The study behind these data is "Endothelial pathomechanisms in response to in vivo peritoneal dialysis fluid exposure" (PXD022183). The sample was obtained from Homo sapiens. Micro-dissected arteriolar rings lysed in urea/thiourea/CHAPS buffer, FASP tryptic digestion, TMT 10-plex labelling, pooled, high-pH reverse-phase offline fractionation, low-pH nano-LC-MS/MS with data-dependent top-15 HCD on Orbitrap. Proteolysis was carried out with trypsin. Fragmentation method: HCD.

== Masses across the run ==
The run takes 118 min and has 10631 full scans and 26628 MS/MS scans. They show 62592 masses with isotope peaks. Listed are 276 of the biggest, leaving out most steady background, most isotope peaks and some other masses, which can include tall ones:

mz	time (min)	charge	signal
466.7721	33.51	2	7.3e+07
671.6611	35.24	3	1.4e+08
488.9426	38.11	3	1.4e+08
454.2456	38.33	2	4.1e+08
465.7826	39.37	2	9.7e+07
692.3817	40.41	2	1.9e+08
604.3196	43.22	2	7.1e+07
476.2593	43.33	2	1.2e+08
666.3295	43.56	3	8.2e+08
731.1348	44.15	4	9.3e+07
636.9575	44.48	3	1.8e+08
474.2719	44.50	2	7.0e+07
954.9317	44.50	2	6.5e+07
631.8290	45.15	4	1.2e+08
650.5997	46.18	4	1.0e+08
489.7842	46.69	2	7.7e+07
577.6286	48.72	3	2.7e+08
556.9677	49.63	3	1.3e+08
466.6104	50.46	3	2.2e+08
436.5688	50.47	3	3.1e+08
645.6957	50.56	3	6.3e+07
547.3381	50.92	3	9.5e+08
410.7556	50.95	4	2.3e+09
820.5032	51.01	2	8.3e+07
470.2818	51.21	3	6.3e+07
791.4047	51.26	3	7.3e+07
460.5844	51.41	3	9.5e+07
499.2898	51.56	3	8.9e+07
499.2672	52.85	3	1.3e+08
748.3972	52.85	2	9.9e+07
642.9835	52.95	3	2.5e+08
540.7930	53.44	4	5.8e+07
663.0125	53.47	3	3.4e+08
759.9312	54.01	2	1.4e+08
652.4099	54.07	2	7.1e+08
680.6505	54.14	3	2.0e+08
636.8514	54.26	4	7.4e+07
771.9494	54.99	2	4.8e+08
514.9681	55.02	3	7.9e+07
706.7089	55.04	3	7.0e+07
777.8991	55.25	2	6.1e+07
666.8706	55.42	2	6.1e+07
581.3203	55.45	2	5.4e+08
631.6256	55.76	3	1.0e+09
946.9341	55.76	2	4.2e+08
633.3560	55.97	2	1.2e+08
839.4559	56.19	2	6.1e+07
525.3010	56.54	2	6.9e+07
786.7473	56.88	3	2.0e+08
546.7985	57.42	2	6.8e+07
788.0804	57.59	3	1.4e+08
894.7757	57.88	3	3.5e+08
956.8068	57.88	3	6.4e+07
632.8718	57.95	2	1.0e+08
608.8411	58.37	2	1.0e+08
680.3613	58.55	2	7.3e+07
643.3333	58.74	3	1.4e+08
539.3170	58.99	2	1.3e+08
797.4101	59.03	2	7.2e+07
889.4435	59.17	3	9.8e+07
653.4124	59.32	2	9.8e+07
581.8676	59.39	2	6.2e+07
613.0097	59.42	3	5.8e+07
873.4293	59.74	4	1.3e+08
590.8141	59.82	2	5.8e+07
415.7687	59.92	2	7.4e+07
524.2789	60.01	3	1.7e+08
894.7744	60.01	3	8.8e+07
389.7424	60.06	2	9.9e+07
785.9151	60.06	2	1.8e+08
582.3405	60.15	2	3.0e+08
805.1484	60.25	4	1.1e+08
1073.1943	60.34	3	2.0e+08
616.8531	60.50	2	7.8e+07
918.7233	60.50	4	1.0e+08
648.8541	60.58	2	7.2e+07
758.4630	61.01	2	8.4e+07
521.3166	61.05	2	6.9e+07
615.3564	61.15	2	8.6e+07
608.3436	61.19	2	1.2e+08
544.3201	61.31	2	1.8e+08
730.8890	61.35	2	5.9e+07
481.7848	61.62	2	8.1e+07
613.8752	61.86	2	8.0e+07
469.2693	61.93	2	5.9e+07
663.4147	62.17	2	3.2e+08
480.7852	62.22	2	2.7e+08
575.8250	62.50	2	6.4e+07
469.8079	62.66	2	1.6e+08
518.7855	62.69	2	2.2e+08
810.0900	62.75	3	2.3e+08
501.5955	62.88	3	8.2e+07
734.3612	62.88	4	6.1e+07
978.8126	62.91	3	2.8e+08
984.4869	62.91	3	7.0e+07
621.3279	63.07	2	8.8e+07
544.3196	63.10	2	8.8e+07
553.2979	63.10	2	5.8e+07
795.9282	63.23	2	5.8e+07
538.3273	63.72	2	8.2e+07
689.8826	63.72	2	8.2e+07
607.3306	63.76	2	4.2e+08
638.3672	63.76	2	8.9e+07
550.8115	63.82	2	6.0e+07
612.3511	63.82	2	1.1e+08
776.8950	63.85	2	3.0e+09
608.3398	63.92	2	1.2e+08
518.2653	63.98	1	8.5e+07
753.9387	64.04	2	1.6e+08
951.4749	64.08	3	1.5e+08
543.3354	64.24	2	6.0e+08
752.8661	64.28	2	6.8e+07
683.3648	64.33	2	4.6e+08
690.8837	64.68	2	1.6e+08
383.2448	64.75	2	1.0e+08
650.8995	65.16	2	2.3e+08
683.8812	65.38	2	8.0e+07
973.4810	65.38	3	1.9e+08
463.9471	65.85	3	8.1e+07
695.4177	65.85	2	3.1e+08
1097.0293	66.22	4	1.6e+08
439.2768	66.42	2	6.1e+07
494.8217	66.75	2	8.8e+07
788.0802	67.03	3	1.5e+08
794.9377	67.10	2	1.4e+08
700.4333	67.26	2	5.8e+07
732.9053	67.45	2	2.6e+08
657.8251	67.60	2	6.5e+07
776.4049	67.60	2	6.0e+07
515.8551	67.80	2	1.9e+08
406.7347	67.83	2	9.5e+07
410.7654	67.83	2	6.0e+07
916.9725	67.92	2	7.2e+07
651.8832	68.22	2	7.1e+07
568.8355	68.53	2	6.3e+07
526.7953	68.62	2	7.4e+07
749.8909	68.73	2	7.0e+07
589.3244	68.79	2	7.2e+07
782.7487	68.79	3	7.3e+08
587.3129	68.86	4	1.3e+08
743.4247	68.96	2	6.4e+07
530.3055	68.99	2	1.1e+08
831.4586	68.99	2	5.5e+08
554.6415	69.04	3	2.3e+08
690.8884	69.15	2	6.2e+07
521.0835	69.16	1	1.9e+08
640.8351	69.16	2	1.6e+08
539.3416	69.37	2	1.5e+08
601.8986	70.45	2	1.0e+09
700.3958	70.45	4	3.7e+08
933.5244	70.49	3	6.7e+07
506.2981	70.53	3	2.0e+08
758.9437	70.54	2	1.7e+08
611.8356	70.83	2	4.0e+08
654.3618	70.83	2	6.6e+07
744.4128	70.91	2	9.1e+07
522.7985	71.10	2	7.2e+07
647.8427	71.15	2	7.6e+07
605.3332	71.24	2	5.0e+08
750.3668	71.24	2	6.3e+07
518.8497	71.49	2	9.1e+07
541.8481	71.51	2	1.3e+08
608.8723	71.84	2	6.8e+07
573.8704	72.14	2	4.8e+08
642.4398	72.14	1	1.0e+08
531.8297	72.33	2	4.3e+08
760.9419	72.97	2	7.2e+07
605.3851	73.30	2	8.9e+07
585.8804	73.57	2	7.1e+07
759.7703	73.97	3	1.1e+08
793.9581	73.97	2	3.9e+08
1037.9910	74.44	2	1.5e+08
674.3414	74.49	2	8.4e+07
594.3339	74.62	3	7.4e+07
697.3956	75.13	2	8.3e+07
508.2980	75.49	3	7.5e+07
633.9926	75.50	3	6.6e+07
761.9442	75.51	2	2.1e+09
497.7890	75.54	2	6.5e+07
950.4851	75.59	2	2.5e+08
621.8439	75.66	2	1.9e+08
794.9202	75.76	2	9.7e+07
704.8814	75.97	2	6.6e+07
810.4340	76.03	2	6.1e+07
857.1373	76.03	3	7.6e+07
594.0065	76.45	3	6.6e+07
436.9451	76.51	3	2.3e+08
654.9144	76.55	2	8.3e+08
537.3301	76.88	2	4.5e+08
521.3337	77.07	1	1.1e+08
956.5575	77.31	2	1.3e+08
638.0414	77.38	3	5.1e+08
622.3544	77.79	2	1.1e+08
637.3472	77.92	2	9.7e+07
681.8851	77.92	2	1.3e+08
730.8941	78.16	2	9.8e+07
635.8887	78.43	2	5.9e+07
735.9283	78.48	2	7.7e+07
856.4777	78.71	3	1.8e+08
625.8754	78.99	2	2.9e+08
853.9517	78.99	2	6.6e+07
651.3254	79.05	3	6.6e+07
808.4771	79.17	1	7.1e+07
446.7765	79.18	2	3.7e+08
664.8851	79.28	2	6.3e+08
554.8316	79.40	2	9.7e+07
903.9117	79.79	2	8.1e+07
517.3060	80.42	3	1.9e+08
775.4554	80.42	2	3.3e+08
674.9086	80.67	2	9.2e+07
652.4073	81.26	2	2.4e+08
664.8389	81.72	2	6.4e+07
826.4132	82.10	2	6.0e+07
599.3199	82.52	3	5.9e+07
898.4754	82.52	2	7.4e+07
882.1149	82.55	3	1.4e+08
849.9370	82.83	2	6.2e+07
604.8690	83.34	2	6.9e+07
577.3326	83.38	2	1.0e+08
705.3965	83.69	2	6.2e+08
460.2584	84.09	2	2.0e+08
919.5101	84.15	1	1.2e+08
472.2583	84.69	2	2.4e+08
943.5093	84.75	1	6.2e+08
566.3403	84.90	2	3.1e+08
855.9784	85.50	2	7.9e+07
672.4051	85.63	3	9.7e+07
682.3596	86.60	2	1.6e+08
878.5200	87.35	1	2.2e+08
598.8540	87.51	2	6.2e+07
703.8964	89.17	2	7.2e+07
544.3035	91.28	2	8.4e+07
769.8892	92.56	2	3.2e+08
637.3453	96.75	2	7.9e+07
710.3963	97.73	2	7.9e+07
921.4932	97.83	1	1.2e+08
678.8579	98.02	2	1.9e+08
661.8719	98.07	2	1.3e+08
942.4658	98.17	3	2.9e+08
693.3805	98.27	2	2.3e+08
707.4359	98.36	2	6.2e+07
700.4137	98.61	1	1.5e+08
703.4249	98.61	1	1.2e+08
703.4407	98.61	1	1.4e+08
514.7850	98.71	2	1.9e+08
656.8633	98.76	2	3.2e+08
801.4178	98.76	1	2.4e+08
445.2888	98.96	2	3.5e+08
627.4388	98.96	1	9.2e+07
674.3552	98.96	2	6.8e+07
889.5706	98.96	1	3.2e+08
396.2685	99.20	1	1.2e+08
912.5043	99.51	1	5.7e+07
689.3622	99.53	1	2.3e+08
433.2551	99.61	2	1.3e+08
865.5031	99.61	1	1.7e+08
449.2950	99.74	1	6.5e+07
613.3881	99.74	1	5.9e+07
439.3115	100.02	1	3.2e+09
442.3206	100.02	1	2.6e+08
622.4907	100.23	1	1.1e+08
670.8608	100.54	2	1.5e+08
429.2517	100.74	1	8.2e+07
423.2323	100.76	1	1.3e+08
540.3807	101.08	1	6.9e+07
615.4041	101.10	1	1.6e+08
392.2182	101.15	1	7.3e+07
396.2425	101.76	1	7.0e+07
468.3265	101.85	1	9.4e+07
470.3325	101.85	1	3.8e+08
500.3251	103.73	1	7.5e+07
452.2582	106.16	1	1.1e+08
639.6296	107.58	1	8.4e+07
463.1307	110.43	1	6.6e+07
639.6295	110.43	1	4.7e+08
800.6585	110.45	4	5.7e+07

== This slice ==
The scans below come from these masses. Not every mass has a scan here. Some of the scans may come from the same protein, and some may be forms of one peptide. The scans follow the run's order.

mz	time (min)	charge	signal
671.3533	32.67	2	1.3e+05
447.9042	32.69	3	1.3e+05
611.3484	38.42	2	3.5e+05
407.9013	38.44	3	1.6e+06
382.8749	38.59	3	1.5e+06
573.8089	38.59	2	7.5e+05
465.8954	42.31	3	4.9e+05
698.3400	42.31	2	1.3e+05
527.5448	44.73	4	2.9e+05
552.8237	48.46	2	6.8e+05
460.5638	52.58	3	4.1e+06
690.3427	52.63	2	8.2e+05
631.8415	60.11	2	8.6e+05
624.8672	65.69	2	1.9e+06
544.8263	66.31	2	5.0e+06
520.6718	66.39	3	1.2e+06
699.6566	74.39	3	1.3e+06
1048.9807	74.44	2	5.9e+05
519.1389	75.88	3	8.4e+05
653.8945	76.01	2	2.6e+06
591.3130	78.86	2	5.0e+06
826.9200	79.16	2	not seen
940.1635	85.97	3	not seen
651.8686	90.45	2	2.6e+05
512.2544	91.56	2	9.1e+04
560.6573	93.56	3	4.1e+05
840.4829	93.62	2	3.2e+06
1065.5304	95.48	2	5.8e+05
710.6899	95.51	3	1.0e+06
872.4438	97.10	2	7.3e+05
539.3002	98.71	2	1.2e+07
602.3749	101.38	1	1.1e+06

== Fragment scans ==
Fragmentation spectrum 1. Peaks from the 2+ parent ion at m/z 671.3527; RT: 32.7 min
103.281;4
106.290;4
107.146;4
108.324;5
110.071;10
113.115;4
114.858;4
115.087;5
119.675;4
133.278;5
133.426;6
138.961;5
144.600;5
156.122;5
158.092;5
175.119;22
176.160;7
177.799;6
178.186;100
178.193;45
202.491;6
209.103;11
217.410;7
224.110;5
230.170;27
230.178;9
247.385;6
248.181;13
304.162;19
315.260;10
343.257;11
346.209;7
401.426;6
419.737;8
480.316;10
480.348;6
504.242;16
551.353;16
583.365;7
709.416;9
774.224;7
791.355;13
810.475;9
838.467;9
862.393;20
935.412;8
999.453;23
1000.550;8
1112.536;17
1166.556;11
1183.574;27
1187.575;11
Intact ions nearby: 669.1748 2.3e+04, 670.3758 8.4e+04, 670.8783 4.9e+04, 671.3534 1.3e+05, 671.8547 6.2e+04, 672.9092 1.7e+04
Putative IDs: {"(tmt)-LHAASEAEER": 0.99}
Annotation: 110.071 immonium H, 158.092 y1-NH3, 175.119 y1, 230.170 intact tag, 304.162 y2, 315.260 a1, 343.257 b1, 346.209 b5-H2O++, 419.737 b6++, 480.316 b2, 504.242 y4, 551.353 b3, 709.416 b5, 791.355 y7, 810.475 a6, 838.467 b6, 862.393 y8, 999.453 y9

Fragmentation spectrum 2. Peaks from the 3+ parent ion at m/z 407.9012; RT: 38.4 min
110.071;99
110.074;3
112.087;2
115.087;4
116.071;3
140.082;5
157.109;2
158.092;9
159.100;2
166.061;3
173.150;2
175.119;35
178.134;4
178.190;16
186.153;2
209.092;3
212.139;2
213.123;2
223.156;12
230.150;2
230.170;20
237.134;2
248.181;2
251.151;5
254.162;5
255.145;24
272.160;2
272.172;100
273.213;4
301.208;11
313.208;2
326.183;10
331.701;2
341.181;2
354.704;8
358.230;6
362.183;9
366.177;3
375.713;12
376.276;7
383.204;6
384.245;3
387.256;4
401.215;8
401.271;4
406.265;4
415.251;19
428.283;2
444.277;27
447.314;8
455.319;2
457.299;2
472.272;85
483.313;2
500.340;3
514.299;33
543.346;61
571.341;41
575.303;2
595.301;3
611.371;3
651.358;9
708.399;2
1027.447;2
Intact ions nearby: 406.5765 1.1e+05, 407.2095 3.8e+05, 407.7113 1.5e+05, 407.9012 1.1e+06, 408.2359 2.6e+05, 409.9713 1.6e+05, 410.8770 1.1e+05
Putative IDs: {"(tmt)-AGGGVHIEPR": 0.99}
Annotation: 110.071 immonium H, 112.087 immonium R-NH3, 157.109 y1-H2O, 158.092 y1-NH3, 175.119 y1, 223.156 int HI-CO, 230.170 intact tag, 237.134 int VH, 251.151 int HI, 254.162 y2-H2O, 255.145 y2-NH3, 272.172 y2, 273.213 a1, 301.208 b1, 326.183 y5++, 354.704 b6++, 358.230 b2, 375.713 y6++, 383.204 y3-H2O, 387.256 a3, 401.215 y3, 415.251 b3, 444.277 a4, 472.272 b4, 514.299 y4, 543.346 a5, 571.341 b5, 651.358 y5, 708.399 b6

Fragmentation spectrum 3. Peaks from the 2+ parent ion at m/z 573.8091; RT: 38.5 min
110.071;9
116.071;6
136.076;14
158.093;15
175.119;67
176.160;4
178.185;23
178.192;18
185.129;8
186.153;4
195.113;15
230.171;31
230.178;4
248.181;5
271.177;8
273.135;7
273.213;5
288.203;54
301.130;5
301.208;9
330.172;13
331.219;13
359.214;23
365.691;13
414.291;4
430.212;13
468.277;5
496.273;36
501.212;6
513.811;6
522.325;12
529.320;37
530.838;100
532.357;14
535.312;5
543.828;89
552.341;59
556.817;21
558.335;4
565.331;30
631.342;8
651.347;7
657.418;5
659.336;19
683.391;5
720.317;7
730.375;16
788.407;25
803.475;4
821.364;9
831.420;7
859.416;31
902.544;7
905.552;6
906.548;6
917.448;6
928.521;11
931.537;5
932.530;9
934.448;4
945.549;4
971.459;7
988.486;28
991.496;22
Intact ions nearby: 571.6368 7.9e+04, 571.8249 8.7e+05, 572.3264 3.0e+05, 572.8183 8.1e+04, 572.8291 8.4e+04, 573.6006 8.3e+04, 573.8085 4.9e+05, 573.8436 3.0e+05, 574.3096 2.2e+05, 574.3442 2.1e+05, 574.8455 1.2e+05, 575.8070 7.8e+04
Putative IDs: {"(tmt)-EHYAELR": 0.98}
Annotation: 110.071 immonium H, 136.076 immonium Y, 158.093 y1-NH3, 175.119 y1, 230.171 intact tag, 271.177 y2-NH3, 288.203 y2, 331.219 a1, 359.214 b1, 365.691 b4++, 430.212 b5++, 468.277 a2, 496.273 b2, 501.212 int HYAE, 631.342 a3, 651.347 y5, 659.336 b3, 730.375 b4, 788.407 y6, 831.420 a5, 859.416 b5

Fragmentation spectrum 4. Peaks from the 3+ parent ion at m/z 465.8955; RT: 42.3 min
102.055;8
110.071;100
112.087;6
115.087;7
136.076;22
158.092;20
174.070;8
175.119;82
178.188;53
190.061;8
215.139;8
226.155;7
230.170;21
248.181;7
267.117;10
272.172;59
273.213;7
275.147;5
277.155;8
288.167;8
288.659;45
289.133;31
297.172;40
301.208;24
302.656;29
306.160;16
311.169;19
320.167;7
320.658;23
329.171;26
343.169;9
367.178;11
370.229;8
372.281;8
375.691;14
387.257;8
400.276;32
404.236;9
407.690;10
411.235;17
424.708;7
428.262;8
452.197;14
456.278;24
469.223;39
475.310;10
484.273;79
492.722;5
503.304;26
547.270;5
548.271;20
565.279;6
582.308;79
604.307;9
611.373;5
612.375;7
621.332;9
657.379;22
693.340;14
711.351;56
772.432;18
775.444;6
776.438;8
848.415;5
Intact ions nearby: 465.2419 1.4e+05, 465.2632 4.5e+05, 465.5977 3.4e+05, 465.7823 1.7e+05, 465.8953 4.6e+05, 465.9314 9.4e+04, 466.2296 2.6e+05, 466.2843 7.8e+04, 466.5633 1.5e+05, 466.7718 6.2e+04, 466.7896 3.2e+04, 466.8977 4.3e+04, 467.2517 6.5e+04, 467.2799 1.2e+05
Putative IDs: {"(tmt)-M(ox)GNHELYMR": 0.99}
Annotation: 102.055 immonium E, 110.071 immonium H, 112.087 immonium R-NH3, 136.076 immonium Y, 158.092 y1-NH3, 175.119 y1, 230.170 intact tag, 277.155 int LY, 289.133 y2-NH3, 306.160 y2, 343.169 b4++, 370.229 b2-CH4SO, 407.690 b5++, 424.708 y6++, 452.197 y3-NH3, 469.223 y3, 484.273 b3-CH4SO, 548.271 b3, 565.279 y4-NH3, 582.308 y4, 621.332 b4-CH4SO, 693.340 y5-H2O, 711.351 y5, 848.415 y6

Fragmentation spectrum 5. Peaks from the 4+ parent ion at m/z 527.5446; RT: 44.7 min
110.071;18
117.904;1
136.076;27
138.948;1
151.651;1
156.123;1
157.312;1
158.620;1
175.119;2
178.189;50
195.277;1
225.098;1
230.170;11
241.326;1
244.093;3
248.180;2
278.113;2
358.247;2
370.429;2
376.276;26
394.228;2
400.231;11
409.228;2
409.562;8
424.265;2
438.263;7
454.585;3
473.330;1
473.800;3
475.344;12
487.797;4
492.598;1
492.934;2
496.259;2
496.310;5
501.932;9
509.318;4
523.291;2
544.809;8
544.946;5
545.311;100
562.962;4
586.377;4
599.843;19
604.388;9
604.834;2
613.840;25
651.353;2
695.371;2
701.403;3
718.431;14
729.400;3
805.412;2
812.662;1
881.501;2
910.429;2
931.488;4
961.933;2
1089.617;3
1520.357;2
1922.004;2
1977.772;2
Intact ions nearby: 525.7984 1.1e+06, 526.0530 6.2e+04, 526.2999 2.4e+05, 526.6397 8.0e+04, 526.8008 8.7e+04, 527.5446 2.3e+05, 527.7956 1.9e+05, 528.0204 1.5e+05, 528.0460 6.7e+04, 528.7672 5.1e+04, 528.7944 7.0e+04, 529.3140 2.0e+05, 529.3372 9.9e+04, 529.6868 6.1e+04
Putative IDs: {"(tmt)-K(tmt)QC(cam)VDHYNEVK(tmt)": 0.99}
Annotation: 110.071 immonium H, 136.076 immonium Y, 230.170 intact tag, 244.093 int NE, 278.113 int YN, 358.247 b2++, 376.276 y1, 409.562 b6+++, 438.263 b3++, 475.344 y2, 487.797 b4++, 501.932 b8+++, 523.291 p-NH3++++, 544.946 b9+++, 545.311 b5++, 586.377 y3-H2O, 604.388 y3, 604.834 b6-H2O++, 613.840 b6++, 695.371 b7++, 701.403 y4-NH3, 718.431 y4, 881.501 y5, 1089.617 b5

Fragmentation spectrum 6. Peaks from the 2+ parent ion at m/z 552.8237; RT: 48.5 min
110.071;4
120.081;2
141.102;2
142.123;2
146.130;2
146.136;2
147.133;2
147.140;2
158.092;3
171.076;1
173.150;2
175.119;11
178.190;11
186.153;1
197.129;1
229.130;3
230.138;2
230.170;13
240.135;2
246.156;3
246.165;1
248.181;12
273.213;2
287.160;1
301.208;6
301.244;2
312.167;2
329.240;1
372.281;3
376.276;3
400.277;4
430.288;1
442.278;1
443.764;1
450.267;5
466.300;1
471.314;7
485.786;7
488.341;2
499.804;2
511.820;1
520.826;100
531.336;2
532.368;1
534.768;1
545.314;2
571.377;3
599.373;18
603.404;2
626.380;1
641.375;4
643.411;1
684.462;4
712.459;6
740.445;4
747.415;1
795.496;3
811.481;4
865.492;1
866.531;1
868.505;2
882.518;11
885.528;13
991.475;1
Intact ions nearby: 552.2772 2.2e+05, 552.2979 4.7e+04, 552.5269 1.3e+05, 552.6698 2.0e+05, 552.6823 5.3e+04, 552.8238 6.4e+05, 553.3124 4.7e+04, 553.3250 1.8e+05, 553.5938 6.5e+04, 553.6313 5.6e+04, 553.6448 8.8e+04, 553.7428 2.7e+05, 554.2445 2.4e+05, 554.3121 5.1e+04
Putative IDs: {"(tmt)-AVAQLM(ox)AR": 0.99}
Annotation: 158.092 y1-NH3, 175.119 y1, 229.130 y2-NH3, 230.170 intact tag, 246.156 y2, 273.213 a1, 301.208 b1, 372.281 a2, 400.277 b2, 442.278 y4-CH4SO, 471.314 b3, 520.826 p-CH4SO++, 571.377 a4, 599.373 b4, 641.375 y6-CH4SO, 684.462 a5, 712.459 b5, 740.445 y7-CH4SO, 795.496 b6-CH4SO, 866.531 b7-CH4SO

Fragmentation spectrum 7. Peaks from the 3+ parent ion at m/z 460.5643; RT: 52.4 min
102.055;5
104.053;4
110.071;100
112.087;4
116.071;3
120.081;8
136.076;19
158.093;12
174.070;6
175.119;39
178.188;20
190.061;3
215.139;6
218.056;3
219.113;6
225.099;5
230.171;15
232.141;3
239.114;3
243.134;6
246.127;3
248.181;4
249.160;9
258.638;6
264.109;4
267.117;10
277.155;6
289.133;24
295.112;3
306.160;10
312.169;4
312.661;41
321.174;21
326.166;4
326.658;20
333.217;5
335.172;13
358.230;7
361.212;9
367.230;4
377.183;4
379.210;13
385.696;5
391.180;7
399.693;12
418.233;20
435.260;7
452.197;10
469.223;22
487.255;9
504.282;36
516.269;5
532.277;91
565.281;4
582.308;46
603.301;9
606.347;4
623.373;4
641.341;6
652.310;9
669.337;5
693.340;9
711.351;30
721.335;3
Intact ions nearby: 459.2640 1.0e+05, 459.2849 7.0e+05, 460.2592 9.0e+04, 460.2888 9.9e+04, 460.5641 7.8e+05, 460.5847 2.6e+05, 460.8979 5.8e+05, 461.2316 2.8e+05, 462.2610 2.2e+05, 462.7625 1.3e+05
Relative to scan 4, this peptide measures about 15.99 Da lighter. The peaks in common include that scan's y1, y2, y3, y4 and y5. Moved by the same mass, divided by the ion's charge: scan 4's b3 to 532.277, b4++ to 335.172, b5++ to 399.693.
Putative IDs: {"(tmt)-MGNHELYMR": 0.99}
Annotation: 102.055 immonium E, 104.053 immonium M, 110.071 immonium H, 112.087 immonium R-NH3, 136.076 immonium Y, 158.093 y1-NH3, 175.119 y1, 215.139 int EL-CO, 230.171 intact tag, 243.134 int EL, 249.160 int LY-CO, 267.117 int YM-CO, 277.155 int LY, 289.133 y2-NH3, 295.112 int YM, 306.160 y2, 326.166 b4-H2O++, 326.658 b4-NH3++, 333.217 a1, 335.172 b4++, 361.212 b1, 391.180 b5-NH3++, 399.693 b5++, 418.233 b2, 452.197 y3-NH3, 469.223 y3, 504.282 a3, 532.277 b3, 565.281 y4-NH3, 582.308 y4, 641.341 a4, 652.310 b4-NH3, 669.337 b4, 693.340 y5-H2O, 711.351 y5

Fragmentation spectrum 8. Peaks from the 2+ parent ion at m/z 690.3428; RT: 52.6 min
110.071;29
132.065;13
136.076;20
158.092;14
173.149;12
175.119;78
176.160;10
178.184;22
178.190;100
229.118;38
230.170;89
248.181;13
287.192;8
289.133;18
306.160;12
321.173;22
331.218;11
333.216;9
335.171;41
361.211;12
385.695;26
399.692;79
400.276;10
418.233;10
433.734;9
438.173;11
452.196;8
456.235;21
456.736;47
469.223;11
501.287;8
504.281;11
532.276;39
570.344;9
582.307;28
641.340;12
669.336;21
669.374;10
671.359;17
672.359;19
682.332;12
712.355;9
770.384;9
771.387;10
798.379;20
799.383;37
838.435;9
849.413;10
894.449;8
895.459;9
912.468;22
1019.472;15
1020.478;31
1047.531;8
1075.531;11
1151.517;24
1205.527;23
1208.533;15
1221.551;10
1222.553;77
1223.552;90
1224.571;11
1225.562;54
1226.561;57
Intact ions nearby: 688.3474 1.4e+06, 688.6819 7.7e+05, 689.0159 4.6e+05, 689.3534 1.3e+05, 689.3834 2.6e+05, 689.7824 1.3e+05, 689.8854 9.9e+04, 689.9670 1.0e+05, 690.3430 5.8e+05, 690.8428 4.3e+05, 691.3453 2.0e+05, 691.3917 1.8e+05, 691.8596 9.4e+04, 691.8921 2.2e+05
The same neutral mass as scan 7, at another charge and at about the same time. The peaks in common include that scan's b3, b4, b4++, b5++, y1, y2, y3 and y4.
Putative IDs: {"(tmt)-MGNHELYMR": 0.99}
Annotation: 110.071 immonium H, 136.076 immonium Y, 158.092 y1-NH3, 175.119 y1, 230.170 intact tag, 289.133 y2-NH3, 306.160 y2, 333.216 a1, 335.171 b4++, 361.211 b1, 399.692 b5++, 418.233 b2, 438.173 int GNHE, 452.196 y3-NH3, 456.235 b6++, 469.223 y3, 504.281 a3, 532.276 b3, 582.307 y4, 641.340 a4, 669.336 b4, 770.384 a5, 798.379 b5, 1019.472 y8

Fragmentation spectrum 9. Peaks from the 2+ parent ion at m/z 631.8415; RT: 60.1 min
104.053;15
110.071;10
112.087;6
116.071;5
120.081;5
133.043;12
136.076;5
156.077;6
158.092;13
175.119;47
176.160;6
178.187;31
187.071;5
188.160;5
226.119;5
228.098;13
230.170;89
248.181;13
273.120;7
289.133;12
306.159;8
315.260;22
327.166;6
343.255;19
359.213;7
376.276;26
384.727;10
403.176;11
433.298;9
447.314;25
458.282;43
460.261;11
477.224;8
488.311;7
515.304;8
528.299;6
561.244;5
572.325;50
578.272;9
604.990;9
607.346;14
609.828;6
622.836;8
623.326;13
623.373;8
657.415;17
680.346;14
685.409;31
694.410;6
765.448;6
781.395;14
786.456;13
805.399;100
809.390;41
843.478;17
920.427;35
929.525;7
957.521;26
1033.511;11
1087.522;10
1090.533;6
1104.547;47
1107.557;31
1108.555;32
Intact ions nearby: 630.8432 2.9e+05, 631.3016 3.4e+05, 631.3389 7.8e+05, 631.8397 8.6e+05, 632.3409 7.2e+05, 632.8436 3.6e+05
Putative IDs: {"(tmt)-IDGGITGNMR": 0.99}
Annotation: 104.053 immonium M, 112.087 immonium R-NH3, 158.092 y1-NH3, 175.119 y1, 230.170 intact tag, 273.120 int TGN, 289.133 y2-NH3, 306.159 y2, 315.260 a1, 343.255 b1, 403.176 y3-NH3, 458.282 b2, 477.224 y4, 515.304 b3, 561.244 y5-NH3, 572.325 b4, 578.272 y5, 622.836 p-H2O++, 623.326 p-NH3++, 657.415 a5, 685.409 b5, 786.456 b6, 805.399 y8, 843.478 b7, 920.427 y9, 929.525 a8, 957.521 b8

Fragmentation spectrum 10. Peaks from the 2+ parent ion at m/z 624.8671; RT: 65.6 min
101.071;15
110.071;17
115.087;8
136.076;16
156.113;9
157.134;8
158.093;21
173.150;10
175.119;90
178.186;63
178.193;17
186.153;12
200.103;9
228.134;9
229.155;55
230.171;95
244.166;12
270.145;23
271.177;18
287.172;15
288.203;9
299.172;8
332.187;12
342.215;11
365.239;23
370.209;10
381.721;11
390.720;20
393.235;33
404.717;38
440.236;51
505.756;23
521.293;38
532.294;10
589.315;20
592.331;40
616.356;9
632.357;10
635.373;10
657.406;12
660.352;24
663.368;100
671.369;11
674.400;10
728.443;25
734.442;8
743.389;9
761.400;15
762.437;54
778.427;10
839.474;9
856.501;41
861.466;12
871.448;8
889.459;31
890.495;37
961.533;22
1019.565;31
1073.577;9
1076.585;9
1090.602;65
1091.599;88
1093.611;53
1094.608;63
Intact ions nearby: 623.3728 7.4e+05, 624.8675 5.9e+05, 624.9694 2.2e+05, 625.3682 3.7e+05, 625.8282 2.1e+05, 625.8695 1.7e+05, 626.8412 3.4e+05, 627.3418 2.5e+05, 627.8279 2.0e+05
Putative IDs: {"(tmt)-YQAAVQALR": 0.99}
Annotation: 101.071 immonium Q, 136.076 immonium Y, 158.093 y1-NH3, 175.119 y1, 230.171 intact tag, 271.177 y2-NH3, 288.203 y2, 299.172 int AVQ, 342.215 y3-NH3, 365.239 a1, 370.209 int QAAV, 393.235 b1, 521.293 b2, 592.331 b3, 616.356 p-NH3++, 635.373 a4, 657.406 y6, 663.368 b4, 728.443 y7, 734.442 a5, 762.437 b5, 839.474 y8-NH3, 856.501 y8, 890.495 b6, 961.533 b7

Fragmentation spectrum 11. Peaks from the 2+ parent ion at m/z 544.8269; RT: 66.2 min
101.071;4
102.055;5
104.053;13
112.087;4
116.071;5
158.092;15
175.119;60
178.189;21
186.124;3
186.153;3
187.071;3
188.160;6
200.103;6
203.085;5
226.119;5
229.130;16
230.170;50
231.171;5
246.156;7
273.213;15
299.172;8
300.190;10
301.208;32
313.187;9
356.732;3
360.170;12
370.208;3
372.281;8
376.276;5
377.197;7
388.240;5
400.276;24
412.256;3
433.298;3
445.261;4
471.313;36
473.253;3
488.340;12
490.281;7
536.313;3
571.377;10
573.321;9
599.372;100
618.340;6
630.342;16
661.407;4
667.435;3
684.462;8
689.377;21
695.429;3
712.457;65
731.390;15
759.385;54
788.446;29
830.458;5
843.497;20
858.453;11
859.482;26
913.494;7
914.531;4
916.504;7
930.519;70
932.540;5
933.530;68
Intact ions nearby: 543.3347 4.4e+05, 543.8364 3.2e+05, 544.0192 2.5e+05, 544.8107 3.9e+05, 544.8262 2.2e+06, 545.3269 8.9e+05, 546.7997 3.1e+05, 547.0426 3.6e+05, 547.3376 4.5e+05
Relative to scan 6, this peptide measures about 15.99 Da lighter. The peaks in common include scan 6's b1, b2, b3, b4, b5, y1 and y2.
Putative IDs: {"(tmt)-AVAQLMAR": 0.99}
Annotation: 101.071 immonium Q, 104.053 immonium M, 112.087 immonium R-NH3, 158.092 y1-NH3, 175.119 y1, 200.103 int AQ, 203.085 int MA, 229.130 y2-NH3, 230.170 intact tag, 246.156 y2, 273.213 a1, 299.172 int VAQ, 301.208 b1, 313.187 int AQL, 360.170 y3-NH3, 372.281 a2, 377.197 y3, 400.276 b2, 412.256 int VAQL, 471.313 b3, 473.253 y4-NH3, 490.281 y4, 536.313 p-NH3++, 571.377 a4, 599.372 b4, 618.340 y5, 684.462 a5, 689.377 y6, 695.429 b5-NH3, 712.457 b5, 788.446 y7, 843.497 b6, 914.531 b7

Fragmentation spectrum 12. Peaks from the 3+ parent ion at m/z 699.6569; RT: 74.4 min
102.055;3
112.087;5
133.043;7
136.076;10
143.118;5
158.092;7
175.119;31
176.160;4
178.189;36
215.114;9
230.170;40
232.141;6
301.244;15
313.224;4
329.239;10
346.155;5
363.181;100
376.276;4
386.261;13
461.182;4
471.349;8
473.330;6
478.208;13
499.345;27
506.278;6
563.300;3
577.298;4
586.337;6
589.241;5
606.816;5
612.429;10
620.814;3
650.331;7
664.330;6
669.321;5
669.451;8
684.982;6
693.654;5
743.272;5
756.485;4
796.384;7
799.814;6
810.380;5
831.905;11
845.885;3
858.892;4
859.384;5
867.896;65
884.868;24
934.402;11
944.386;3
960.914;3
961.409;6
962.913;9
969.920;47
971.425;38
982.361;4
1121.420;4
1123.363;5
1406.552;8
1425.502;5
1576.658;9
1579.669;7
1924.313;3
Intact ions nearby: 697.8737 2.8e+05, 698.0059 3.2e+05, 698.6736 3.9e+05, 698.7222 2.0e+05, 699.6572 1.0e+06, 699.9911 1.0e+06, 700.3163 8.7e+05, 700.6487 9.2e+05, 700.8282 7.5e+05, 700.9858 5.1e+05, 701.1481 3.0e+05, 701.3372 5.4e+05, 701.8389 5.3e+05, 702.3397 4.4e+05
Putative IDs: {"(tmt)-VGLIGSC(cam)TNSSYEDMGR plus a sodium ion in place of a proton (+21.982 Da), site not determined": 0.90}
Annotation: 112.087 immonium R-NH3, 133.043 immonium C(cam), 136.076 immonium Y, 158.092 y1-NH3, 175.119 y1, 215.114 y2-NH3, 230.170 intact tag, 232.141 y2, 301.244 a1, 329.239 b1, 346.155 y3-NH3, 363.181 y3, 386.261 b2, 461.182 y4-NH3, 471.349 a3, 478.208 y4, 499.345 b3, 612.429 b4, 669.451 b5, 693.654 p-H2O+++, 743.272 y13++, 756.485 b6, 799.814 y14++, 884.868 y16++

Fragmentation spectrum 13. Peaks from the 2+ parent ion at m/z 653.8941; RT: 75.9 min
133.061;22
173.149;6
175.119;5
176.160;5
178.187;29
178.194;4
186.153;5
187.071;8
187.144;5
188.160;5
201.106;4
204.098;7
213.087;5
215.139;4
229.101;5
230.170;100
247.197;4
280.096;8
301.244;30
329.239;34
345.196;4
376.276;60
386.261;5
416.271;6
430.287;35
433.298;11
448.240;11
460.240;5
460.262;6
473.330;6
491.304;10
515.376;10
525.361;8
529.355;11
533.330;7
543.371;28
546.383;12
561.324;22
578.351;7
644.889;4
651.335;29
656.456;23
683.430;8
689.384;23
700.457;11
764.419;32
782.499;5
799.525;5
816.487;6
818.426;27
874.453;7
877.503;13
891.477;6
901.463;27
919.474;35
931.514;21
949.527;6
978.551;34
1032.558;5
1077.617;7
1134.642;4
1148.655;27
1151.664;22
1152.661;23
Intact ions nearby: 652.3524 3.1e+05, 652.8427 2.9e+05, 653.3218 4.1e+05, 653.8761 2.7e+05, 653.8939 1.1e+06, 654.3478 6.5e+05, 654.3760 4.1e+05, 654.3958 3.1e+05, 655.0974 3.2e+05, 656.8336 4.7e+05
Putative IDs: {"(tmt)-VTILC(cam)DK(tmt)": 0.99}
Annotation: 230.170 intact tag, 301.244 a1, 329.239 b1, 376.276 y1, 430.287 b2, 491.304 y2, 515.376 a3, 525.361 b3-H2O, 543.371 b3, 644.889 p-H2O++, 651.335 y3, 656.456 b4, 764.419 y4, 816.487 b5, 877.503 y5, 931.514 b6, 978.551 y6

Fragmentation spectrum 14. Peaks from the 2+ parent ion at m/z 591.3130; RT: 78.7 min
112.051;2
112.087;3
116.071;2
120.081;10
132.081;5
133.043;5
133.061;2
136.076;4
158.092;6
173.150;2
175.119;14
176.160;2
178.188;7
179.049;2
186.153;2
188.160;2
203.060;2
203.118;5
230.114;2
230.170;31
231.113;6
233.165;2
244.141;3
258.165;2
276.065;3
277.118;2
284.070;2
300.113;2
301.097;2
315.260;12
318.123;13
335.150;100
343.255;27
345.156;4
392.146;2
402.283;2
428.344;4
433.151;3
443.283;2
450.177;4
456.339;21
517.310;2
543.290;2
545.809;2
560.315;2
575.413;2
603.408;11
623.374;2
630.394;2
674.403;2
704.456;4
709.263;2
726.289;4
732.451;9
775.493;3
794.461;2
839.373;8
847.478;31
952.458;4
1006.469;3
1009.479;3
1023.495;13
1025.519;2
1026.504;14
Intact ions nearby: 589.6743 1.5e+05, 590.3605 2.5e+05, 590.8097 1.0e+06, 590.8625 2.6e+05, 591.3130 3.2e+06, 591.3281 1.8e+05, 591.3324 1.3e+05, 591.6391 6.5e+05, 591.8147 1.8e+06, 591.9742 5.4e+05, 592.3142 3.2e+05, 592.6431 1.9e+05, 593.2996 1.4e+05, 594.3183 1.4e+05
Putative IDs: {"(tmt)-LIFEDC(cam)R": 0.95}
Annotation: 112.087 immonium R-NH3, 120.081 immonium F, 133.043 immonium C(cam), 158.092 y1-NH3, 175.119 y1, 230.170 intact tag, 276.065 int DC(cam), 277.118 int FE, 315.260 a1, 318.123 y2-NH3, 335.150 y2, 343.255 b1, 392.146 int FED, 428.344 a2, 433.151 y3-NH3, 450.177 y3, 456.339 b2, 575.413 a3, 603.408 b3, 704.456 a4, 709.263 y5-NH3, 726.289 y5, 732.451 b4, 839.373 y6, 847.478 b5

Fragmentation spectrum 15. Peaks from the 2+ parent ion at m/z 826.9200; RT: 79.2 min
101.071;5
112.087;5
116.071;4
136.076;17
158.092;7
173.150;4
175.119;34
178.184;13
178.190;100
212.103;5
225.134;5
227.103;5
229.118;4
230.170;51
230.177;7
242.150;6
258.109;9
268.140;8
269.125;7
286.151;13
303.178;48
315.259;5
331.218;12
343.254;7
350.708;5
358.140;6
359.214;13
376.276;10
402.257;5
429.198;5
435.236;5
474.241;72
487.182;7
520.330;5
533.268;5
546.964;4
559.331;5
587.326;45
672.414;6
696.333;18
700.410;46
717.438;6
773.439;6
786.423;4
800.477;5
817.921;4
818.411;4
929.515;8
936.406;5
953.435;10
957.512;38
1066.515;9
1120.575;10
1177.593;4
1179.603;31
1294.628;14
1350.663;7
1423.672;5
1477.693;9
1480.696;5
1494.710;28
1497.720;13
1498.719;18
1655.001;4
Putative IDs: {"(tmt)-EDLLQEYTEQR": 0.99}
Annotation: 101.071 immonium Q, 112.087 immonium R-NH3, 136.076 immonium Y, 158.092 y1-NH3, 175.119 y1, 229.118 int DL, 230.170 intact tag, 242.150 int LQ, 258.109 int QE, 286.151 y2-NH3, 303.178 y2, 331.218 a1, 359.214 b1, 474.241 b2, 533.268 y4, 559.331 a3, 587.326 b3, 672.414 a4, 696.333 y5, 700.410 b4, 817.921 p-H2O++, 818.411 p-NH3++, 929.515 a6, 936.406 y7-NH3, 953.435 y7, 957.512 b6, 1066.515 y8, 1120.575 b7, 1179.603 y9, 1294.628 y10, 1350.663 b9

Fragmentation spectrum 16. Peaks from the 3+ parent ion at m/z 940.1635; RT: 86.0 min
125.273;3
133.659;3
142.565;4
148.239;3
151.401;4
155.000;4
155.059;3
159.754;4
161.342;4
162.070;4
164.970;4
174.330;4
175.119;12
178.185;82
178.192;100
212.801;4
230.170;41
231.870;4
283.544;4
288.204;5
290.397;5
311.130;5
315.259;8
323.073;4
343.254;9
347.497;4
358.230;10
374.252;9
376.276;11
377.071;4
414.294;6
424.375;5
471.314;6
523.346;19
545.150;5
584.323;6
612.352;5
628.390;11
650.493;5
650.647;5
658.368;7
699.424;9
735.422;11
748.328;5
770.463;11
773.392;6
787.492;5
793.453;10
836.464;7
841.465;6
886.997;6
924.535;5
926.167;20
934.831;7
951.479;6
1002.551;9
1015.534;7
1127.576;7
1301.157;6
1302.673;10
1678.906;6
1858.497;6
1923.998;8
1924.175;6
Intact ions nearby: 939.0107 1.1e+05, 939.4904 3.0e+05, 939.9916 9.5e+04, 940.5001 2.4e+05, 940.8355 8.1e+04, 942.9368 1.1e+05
Putative IDs: not identified

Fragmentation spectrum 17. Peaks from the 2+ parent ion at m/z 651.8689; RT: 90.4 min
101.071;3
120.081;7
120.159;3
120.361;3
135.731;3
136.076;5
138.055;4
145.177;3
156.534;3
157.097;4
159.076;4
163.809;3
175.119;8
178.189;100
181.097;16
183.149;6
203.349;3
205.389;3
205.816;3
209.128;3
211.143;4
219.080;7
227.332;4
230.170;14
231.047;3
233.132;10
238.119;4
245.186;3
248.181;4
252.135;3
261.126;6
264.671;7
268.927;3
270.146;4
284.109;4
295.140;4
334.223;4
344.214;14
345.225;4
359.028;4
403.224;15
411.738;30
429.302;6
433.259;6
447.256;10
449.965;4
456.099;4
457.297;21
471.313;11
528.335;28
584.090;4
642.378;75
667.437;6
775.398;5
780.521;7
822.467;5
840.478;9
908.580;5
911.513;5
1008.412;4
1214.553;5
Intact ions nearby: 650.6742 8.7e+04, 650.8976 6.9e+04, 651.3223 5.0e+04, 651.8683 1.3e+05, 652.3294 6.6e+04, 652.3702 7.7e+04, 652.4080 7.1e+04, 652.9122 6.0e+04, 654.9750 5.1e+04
Putative IDs: {"(tmt)-NIANPTAM(ox)LL": 0.99}
Annotation: 230.170 intact tag, 245.186 y2, 252.135 int PTA-H2O, 270.146 int PTA, 344.214 b1, 429.302 a2, 457.297 b2, 528.335 b3, 642.378 b4, 775.398 y7, 822.467 b6-H2O, 840.478 b6, 911.513 b7

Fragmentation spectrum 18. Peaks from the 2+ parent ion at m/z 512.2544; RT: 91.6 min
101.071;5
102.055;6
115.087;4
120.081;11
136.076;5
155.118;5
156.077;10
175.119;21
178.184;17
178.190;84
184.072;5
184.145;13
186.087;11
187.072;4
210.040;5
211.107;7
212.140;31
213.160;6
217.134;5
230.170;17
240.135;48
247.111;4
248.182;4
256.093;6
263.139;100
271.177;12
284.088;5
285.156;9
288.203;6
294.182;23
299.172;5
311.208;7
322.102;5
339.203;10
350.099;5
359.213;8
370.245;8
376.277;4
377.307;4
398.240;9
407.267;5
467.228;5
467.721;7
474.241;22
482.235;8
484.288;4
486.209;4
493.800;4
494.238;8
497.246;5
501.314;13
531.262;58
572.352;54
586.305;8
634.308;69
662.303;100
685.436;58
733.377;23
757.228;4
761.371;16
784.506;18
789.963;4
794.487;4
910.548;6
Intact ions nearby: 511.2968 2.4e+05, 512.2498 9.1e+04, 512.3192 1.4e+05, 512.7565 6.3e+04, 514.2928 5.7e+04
Putative IDs: {"(tmt)-EDGMVPF": 0.90}
Annotation: 102.055 immonium E, 120.081 immonium F, 230.170 intact tag, 263.139 y2, 359.213 b1, 474.241 b2, 531.262 b3, 634.308 a4, 662.303 b4, 733.377 a5, 761.371 b5

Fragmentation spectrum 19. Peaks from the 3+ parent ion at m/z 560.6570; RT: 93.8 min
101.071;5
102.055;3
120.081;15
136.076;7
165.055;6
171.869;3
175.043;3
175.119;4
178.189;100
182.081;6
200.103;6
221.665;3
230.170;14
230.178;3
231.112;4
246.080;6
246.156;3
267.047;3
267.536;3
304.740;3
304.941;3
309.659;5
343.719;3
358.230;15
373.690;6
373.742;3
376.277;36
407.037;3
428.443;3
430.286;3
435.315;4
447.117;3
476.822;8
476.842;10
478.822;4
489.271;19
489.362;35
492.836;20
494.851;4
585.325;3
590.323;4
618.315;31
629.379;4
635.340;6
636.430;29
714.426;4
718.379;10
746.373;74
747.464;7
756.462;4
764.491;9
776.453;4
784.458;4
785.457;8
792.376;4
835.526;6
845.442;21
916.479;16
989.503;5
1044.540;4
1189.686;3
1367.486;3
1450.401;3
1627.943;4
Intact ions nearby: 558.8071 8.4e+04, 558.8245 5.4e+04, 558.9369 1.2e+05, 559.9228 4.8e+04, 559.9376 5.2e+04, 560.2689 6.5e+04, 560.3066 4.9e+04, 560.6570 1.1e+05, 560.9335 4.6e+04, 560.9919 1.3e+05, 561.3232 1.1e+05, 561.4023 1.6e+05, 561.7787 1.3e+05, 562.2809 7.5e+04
Putative IDs: {"(tmt)-QMEQVAQFLK(tmt)": 0.99}
Annotation: 101.071 immonium Q, 102.055 immonium E, 120.081 immonium F, 200.103 int AQ, 230.170 intact tag, 358.230 b1, 376.277 y1, 489.271 b2, 489.362 y2, 590.323 a3, 618.315 b3, 636.430 y3, 718.379 a4, 746.373 b4, 747.464 y4-NH3, 764.491 y4, 835.526 y5, 845.442 b5, 916.479 b6, 1044.540 b7

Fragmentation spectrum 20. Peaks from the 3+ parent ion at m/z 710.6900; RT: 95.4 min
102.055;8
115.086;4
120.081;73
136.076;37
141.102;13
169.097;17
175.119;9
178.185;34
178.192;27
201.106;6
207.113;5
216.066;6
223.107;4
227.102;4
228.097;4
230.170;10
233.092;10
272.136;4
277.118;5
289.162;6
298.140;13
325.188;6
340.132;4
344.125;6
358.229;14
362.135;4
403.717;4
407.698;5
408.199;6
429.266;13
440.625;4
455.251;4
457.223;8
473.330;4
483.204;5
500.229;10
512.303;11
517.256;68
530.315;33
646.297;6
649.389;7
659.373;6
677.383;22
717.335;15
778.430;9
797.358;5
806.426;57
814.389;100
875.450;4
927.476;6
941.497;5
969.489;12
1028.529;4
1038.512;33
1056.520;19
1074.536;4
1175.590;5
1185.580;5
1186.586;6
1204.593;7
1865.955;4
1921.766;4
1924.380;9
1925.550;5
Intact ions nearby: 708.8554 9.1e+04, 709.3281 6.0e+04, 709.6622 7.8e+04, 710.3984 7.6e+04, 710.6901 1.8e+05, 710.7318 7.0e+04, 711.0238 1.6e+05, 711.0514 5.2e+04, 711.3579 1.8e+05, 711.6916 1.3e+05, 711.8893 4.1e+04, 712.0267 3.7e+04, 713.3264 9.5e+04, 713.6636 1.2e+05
Putative IDs: {"(tmt)-QATFEYSFIPAEPMGGR": 0.99}
Annotation: 102.055 immonium E, 120.081 immonium F, 136.076 immonium Y, 141.102 int PA-CO, 169.097 int PA, 175.119 y1, 227.102 int EP, 230.170 intact tag, 272.136 y3-NH3, 277.118 int FE, 289.162 y3, 298.140 int PAE, 358.229 b1, 407.698 y8++, 429.266 b2, 500.229 y5-NH3, 512.303 b3-H2O, 517.256 y5, 530.315 b3, 646.297 y6, 649.389 a4, 659.373 b4-H2O, 677.383 b4, 717.335 y7, 778.430 a5, 797.358 y8-NH3, 806.426 b5, 814.389 y8, 927.476 y9, 941.497 a6, 969.489 b6, 1028.529 a7, 1038.512 b7-H2O, 1056.520 b7, 1074.536 y10, 1185.580 b8-H2O, 1186.586 b8-H2O isotope

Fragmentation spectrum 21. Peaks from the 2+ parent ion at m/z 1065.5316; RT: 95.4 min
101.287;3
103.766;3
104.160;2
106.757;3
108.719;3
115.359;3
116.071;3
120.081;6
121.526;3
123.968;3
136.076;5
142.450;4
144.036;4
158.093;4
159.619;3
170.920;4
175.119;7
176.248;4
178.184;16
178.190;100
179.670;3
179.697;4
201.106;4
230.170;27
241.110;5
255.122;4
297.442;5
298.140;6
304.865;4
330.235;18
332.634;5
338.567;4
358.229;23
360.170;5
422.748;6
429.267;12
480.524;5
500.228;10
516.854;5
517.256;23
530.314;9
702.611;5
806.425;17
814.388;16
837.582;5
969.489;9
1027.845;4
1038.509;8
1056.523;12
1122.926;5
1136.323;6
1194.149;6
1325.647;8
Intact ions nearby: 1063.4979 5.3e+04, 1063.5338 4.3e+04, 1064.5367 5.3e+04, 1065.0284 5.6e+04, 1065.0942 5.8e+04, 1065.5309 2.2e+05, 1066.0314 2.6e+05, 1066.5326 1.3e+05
Same neutral mass as scan 20, in a different charge state and at about the same time. Recurring here: scan 20's b2, b3, b5, b6, b7, y1, y5 and y8.
Putative IDs: {"(tmt)-QATFEYSFIPAEPMGGR": 0.99}
Annotation: 120.081 immonium F, 136.076 immonium Y, 158.093 y1-NH3, 175.119 y1, 230.170 intact tag, 298.140 int PAE, 330.235 a1, 358.229 b1, 429.267 b2, 500.228 y5-NH3, 517.256 y5, 530.314 b3, 806.425 b5, 814.388 y8, 969.489 b6, 1038.509 b7-H2O, 1056.523 b7

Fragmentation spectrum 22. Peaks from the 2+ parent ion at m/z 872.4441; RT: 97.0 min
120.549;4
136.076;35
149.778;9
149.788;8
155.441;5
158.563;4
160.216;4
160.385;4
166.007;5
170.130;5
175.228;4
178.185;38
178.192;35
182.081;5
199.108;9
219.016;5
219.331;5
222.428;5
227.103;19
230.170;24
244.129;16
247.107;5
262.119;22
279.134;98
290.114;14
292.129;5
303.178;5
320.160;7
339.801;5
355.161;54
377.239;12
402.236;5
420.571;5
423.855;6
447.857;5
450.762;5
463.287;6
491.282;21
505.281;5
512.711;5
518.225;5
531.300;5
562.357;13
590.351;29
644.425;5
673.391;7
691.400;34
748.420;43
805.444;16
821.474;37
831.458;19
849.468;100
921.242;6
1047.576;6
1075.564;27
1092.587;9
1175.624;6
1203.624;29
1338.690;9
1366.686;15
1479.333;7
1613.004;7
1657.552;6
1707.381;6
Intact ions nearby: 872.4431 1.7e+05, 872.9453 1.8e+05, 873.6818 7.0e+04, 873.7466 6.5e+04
Putative IDs: {"(tmt)-FNVTGTPEQYVPY": 0.99}
Annotation: 136.076 immonium Y, 182.081 y1, 199.108 int TP, 227.103 int PE, 230.170 intact tag, 279.134 y2, 292.129 int QY, 355.161 int PEQ, 377.239 b1, 463.287 a2, 491.282 b2, 518.225 int PEQY, 562.357 a3, 590.351 b3, 673.391 b4-H2O, 691.400 b4, 748.420 b5, 821.474 a6, 831.458 b6-H2O, 849.468 b6, 1047.576 a8, 1075.564 b8, 1175.624 a9, 1203.624 b9, 1338.690 a10, 1366.686 b10

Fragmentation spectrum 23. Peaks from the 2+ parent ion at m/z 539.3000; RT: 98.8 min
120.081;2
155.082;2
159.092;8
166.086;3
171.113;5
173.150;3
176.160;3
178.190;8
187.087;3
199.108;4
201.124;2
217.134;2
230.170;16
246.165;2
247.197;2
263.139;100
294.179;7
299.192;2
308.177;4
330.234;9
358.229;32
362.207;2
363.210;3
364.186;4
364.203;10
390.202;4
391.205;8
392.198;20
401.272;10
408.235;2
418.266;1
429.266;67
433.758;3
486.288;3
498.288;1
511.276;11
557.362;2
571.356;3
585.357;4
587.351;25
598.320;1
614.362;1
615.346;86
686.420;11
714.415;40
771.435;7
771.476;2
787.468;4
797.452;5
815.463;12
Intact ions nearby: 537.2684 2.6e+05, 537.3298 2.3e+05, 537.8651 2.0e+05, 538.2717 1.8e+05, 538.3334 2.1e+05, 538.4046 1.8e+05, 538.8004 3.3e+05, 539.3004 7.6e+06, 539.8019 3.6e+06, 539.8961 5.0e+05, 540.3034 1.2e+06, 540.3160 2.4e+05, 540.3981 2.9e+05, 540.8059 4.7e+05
Putative IDs: {"(tmt)-QAWVTPF": 0.99}
Annotation: 120.081 immonium F, 159.092 immonium W, 166.086 y1, 171.113 int TP-CO, 199.108 int TP, 201.124 int VT, 230.170 intact tag, 263.139 y2, 330.234 a1, 358.229 b1, 364.186 y3, 401.272 a2, 429.266 b2, 587.351 a3, 598.320 b3-NH3, 615.346 b3, 686.420 a4, 714.415 b4, 787.468 a5, 797.452 b5-H2O, 815.463 b5

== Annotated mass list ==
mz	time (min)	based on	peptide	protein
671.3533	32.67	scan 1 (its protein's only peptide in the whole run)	(tmt)-LHAASEAEER	FAM180B (rests on one peptide)
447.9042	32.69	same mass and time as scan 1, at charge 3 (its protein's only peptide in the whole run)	(tmt)-LHAASEAEER	FAM180B (rests on one peptide)
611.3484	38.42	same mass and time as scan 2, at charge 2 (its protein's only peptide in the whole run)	(tmt)-AGGGVHIEPR	NDUFB2 (rests on one peptide)
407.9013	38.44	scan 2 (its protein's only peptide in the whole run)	(tmt)-AGGGVHIEPR	NDUFB2 (rests on one peptide)
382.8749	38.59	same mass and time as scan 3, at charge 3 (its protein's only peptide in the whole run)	(tmt)-EHYAELR	NME3 (rests on one peptide)
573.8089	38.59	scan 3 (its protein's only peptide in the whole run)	(tmt)-EHYAELR	NME3 (rests on one peptide)
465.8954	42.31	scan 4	(tmt)-M(ox)GNHELYMR	MSN (or a close relative)
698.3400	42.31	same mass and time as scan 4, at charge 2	(tmt)-M(ox)GNHELYMR	MSN (or a close relative)
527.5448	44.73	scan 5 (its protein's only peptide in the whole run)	(tmt)-K(tmt)QC(cam)VDHYNEVK(tmt)	NDUFA10 (rests on one peptide)
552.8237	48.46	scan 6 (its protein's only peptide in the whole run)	(tmt)-AVAQLM(ox)AR	CBR4 (rests on one peptide)
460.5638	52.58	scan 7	(tmt)-MGNHELYMR	MSN (or a close relative)
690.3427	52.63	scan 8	(tmt)-MGNHELYMR	MSN (or a close relative)
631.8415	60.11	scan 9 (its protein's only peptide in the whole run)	(tmt)-IDGGITGNMR	CHD4 (rests on one peptide)
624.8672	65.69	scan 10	(tmt)-YQAAVQALR	SHMT1
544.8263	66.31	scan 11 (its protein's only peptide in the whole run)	(tmt)-AVAQLMAR	CBR4 (rests on one peptide)
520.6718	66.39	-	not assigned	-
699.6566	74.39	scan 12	(tmt)-VGLIGSC(cam)TNSSYEDMGR + a sodium ion in place of a proton (+21.982 Da) (site open)	ACO2
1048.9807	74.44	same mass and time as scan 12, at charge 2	(tmt)-VGLIGSC(cam)TNSSYEDMGR + a sodium ion in place of a proton (+21.982 Da) (site open)	ACO2
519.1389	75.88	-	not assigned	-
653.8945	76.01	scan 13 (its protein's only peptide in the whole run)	(tmt)-VTILC(cam)DK(tmt)	PABPN1 (or a close relative) (rests on one peptide)
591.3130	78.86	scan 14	(tmt)-LIFEDC(cam)R	ACADS (or a close relative)
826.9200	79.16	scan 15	(tmt)-EDLLQEYTEQR	SVIL
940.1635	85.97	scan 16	not assigned	-
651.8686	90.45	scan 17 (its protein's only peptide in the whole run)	(tmt)-NIANPTAM(ox)LL	IDH3B (rests on one peptide)
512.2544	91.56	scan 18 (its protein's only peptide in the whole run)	(tmt)-EDGMVPF	FXR1 (rests on one peptide)
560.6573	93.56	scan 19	(tmt)-QMEQVAQFLK(tmt)	TAGLN
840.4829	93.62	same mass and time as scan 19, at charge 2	(tmt)-QMEQVAQFLK(tmt)	TAGLN
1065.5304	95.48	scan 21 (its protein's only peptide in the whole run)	(tmt)-QATFEYSFIPAEPMGGR	SSR1 (rests on one peptide)
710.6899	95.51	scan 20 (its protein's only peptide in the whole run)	(tmt)-QATFEYSFIPAEPMGGR	SSR1 (rests on one peptide)
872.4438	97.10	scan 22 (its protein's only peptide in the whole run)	(tmt)-FNVTGTPEQYVPY	NDUFA12 (rests on one peptide)
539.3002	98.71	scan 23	(tmt)-QAWVTPF	ACADS
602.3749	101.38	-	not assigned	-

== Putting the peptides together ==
- Scans 14 and 23: 2 peptides of Short-chain specific acyl-CoA dehydrogenase, mitochondrial (ACADS, P16219). These scans cover residues 137-143 and 241-247 of its 412 residues. 1 of the peptides could also come from a close relative.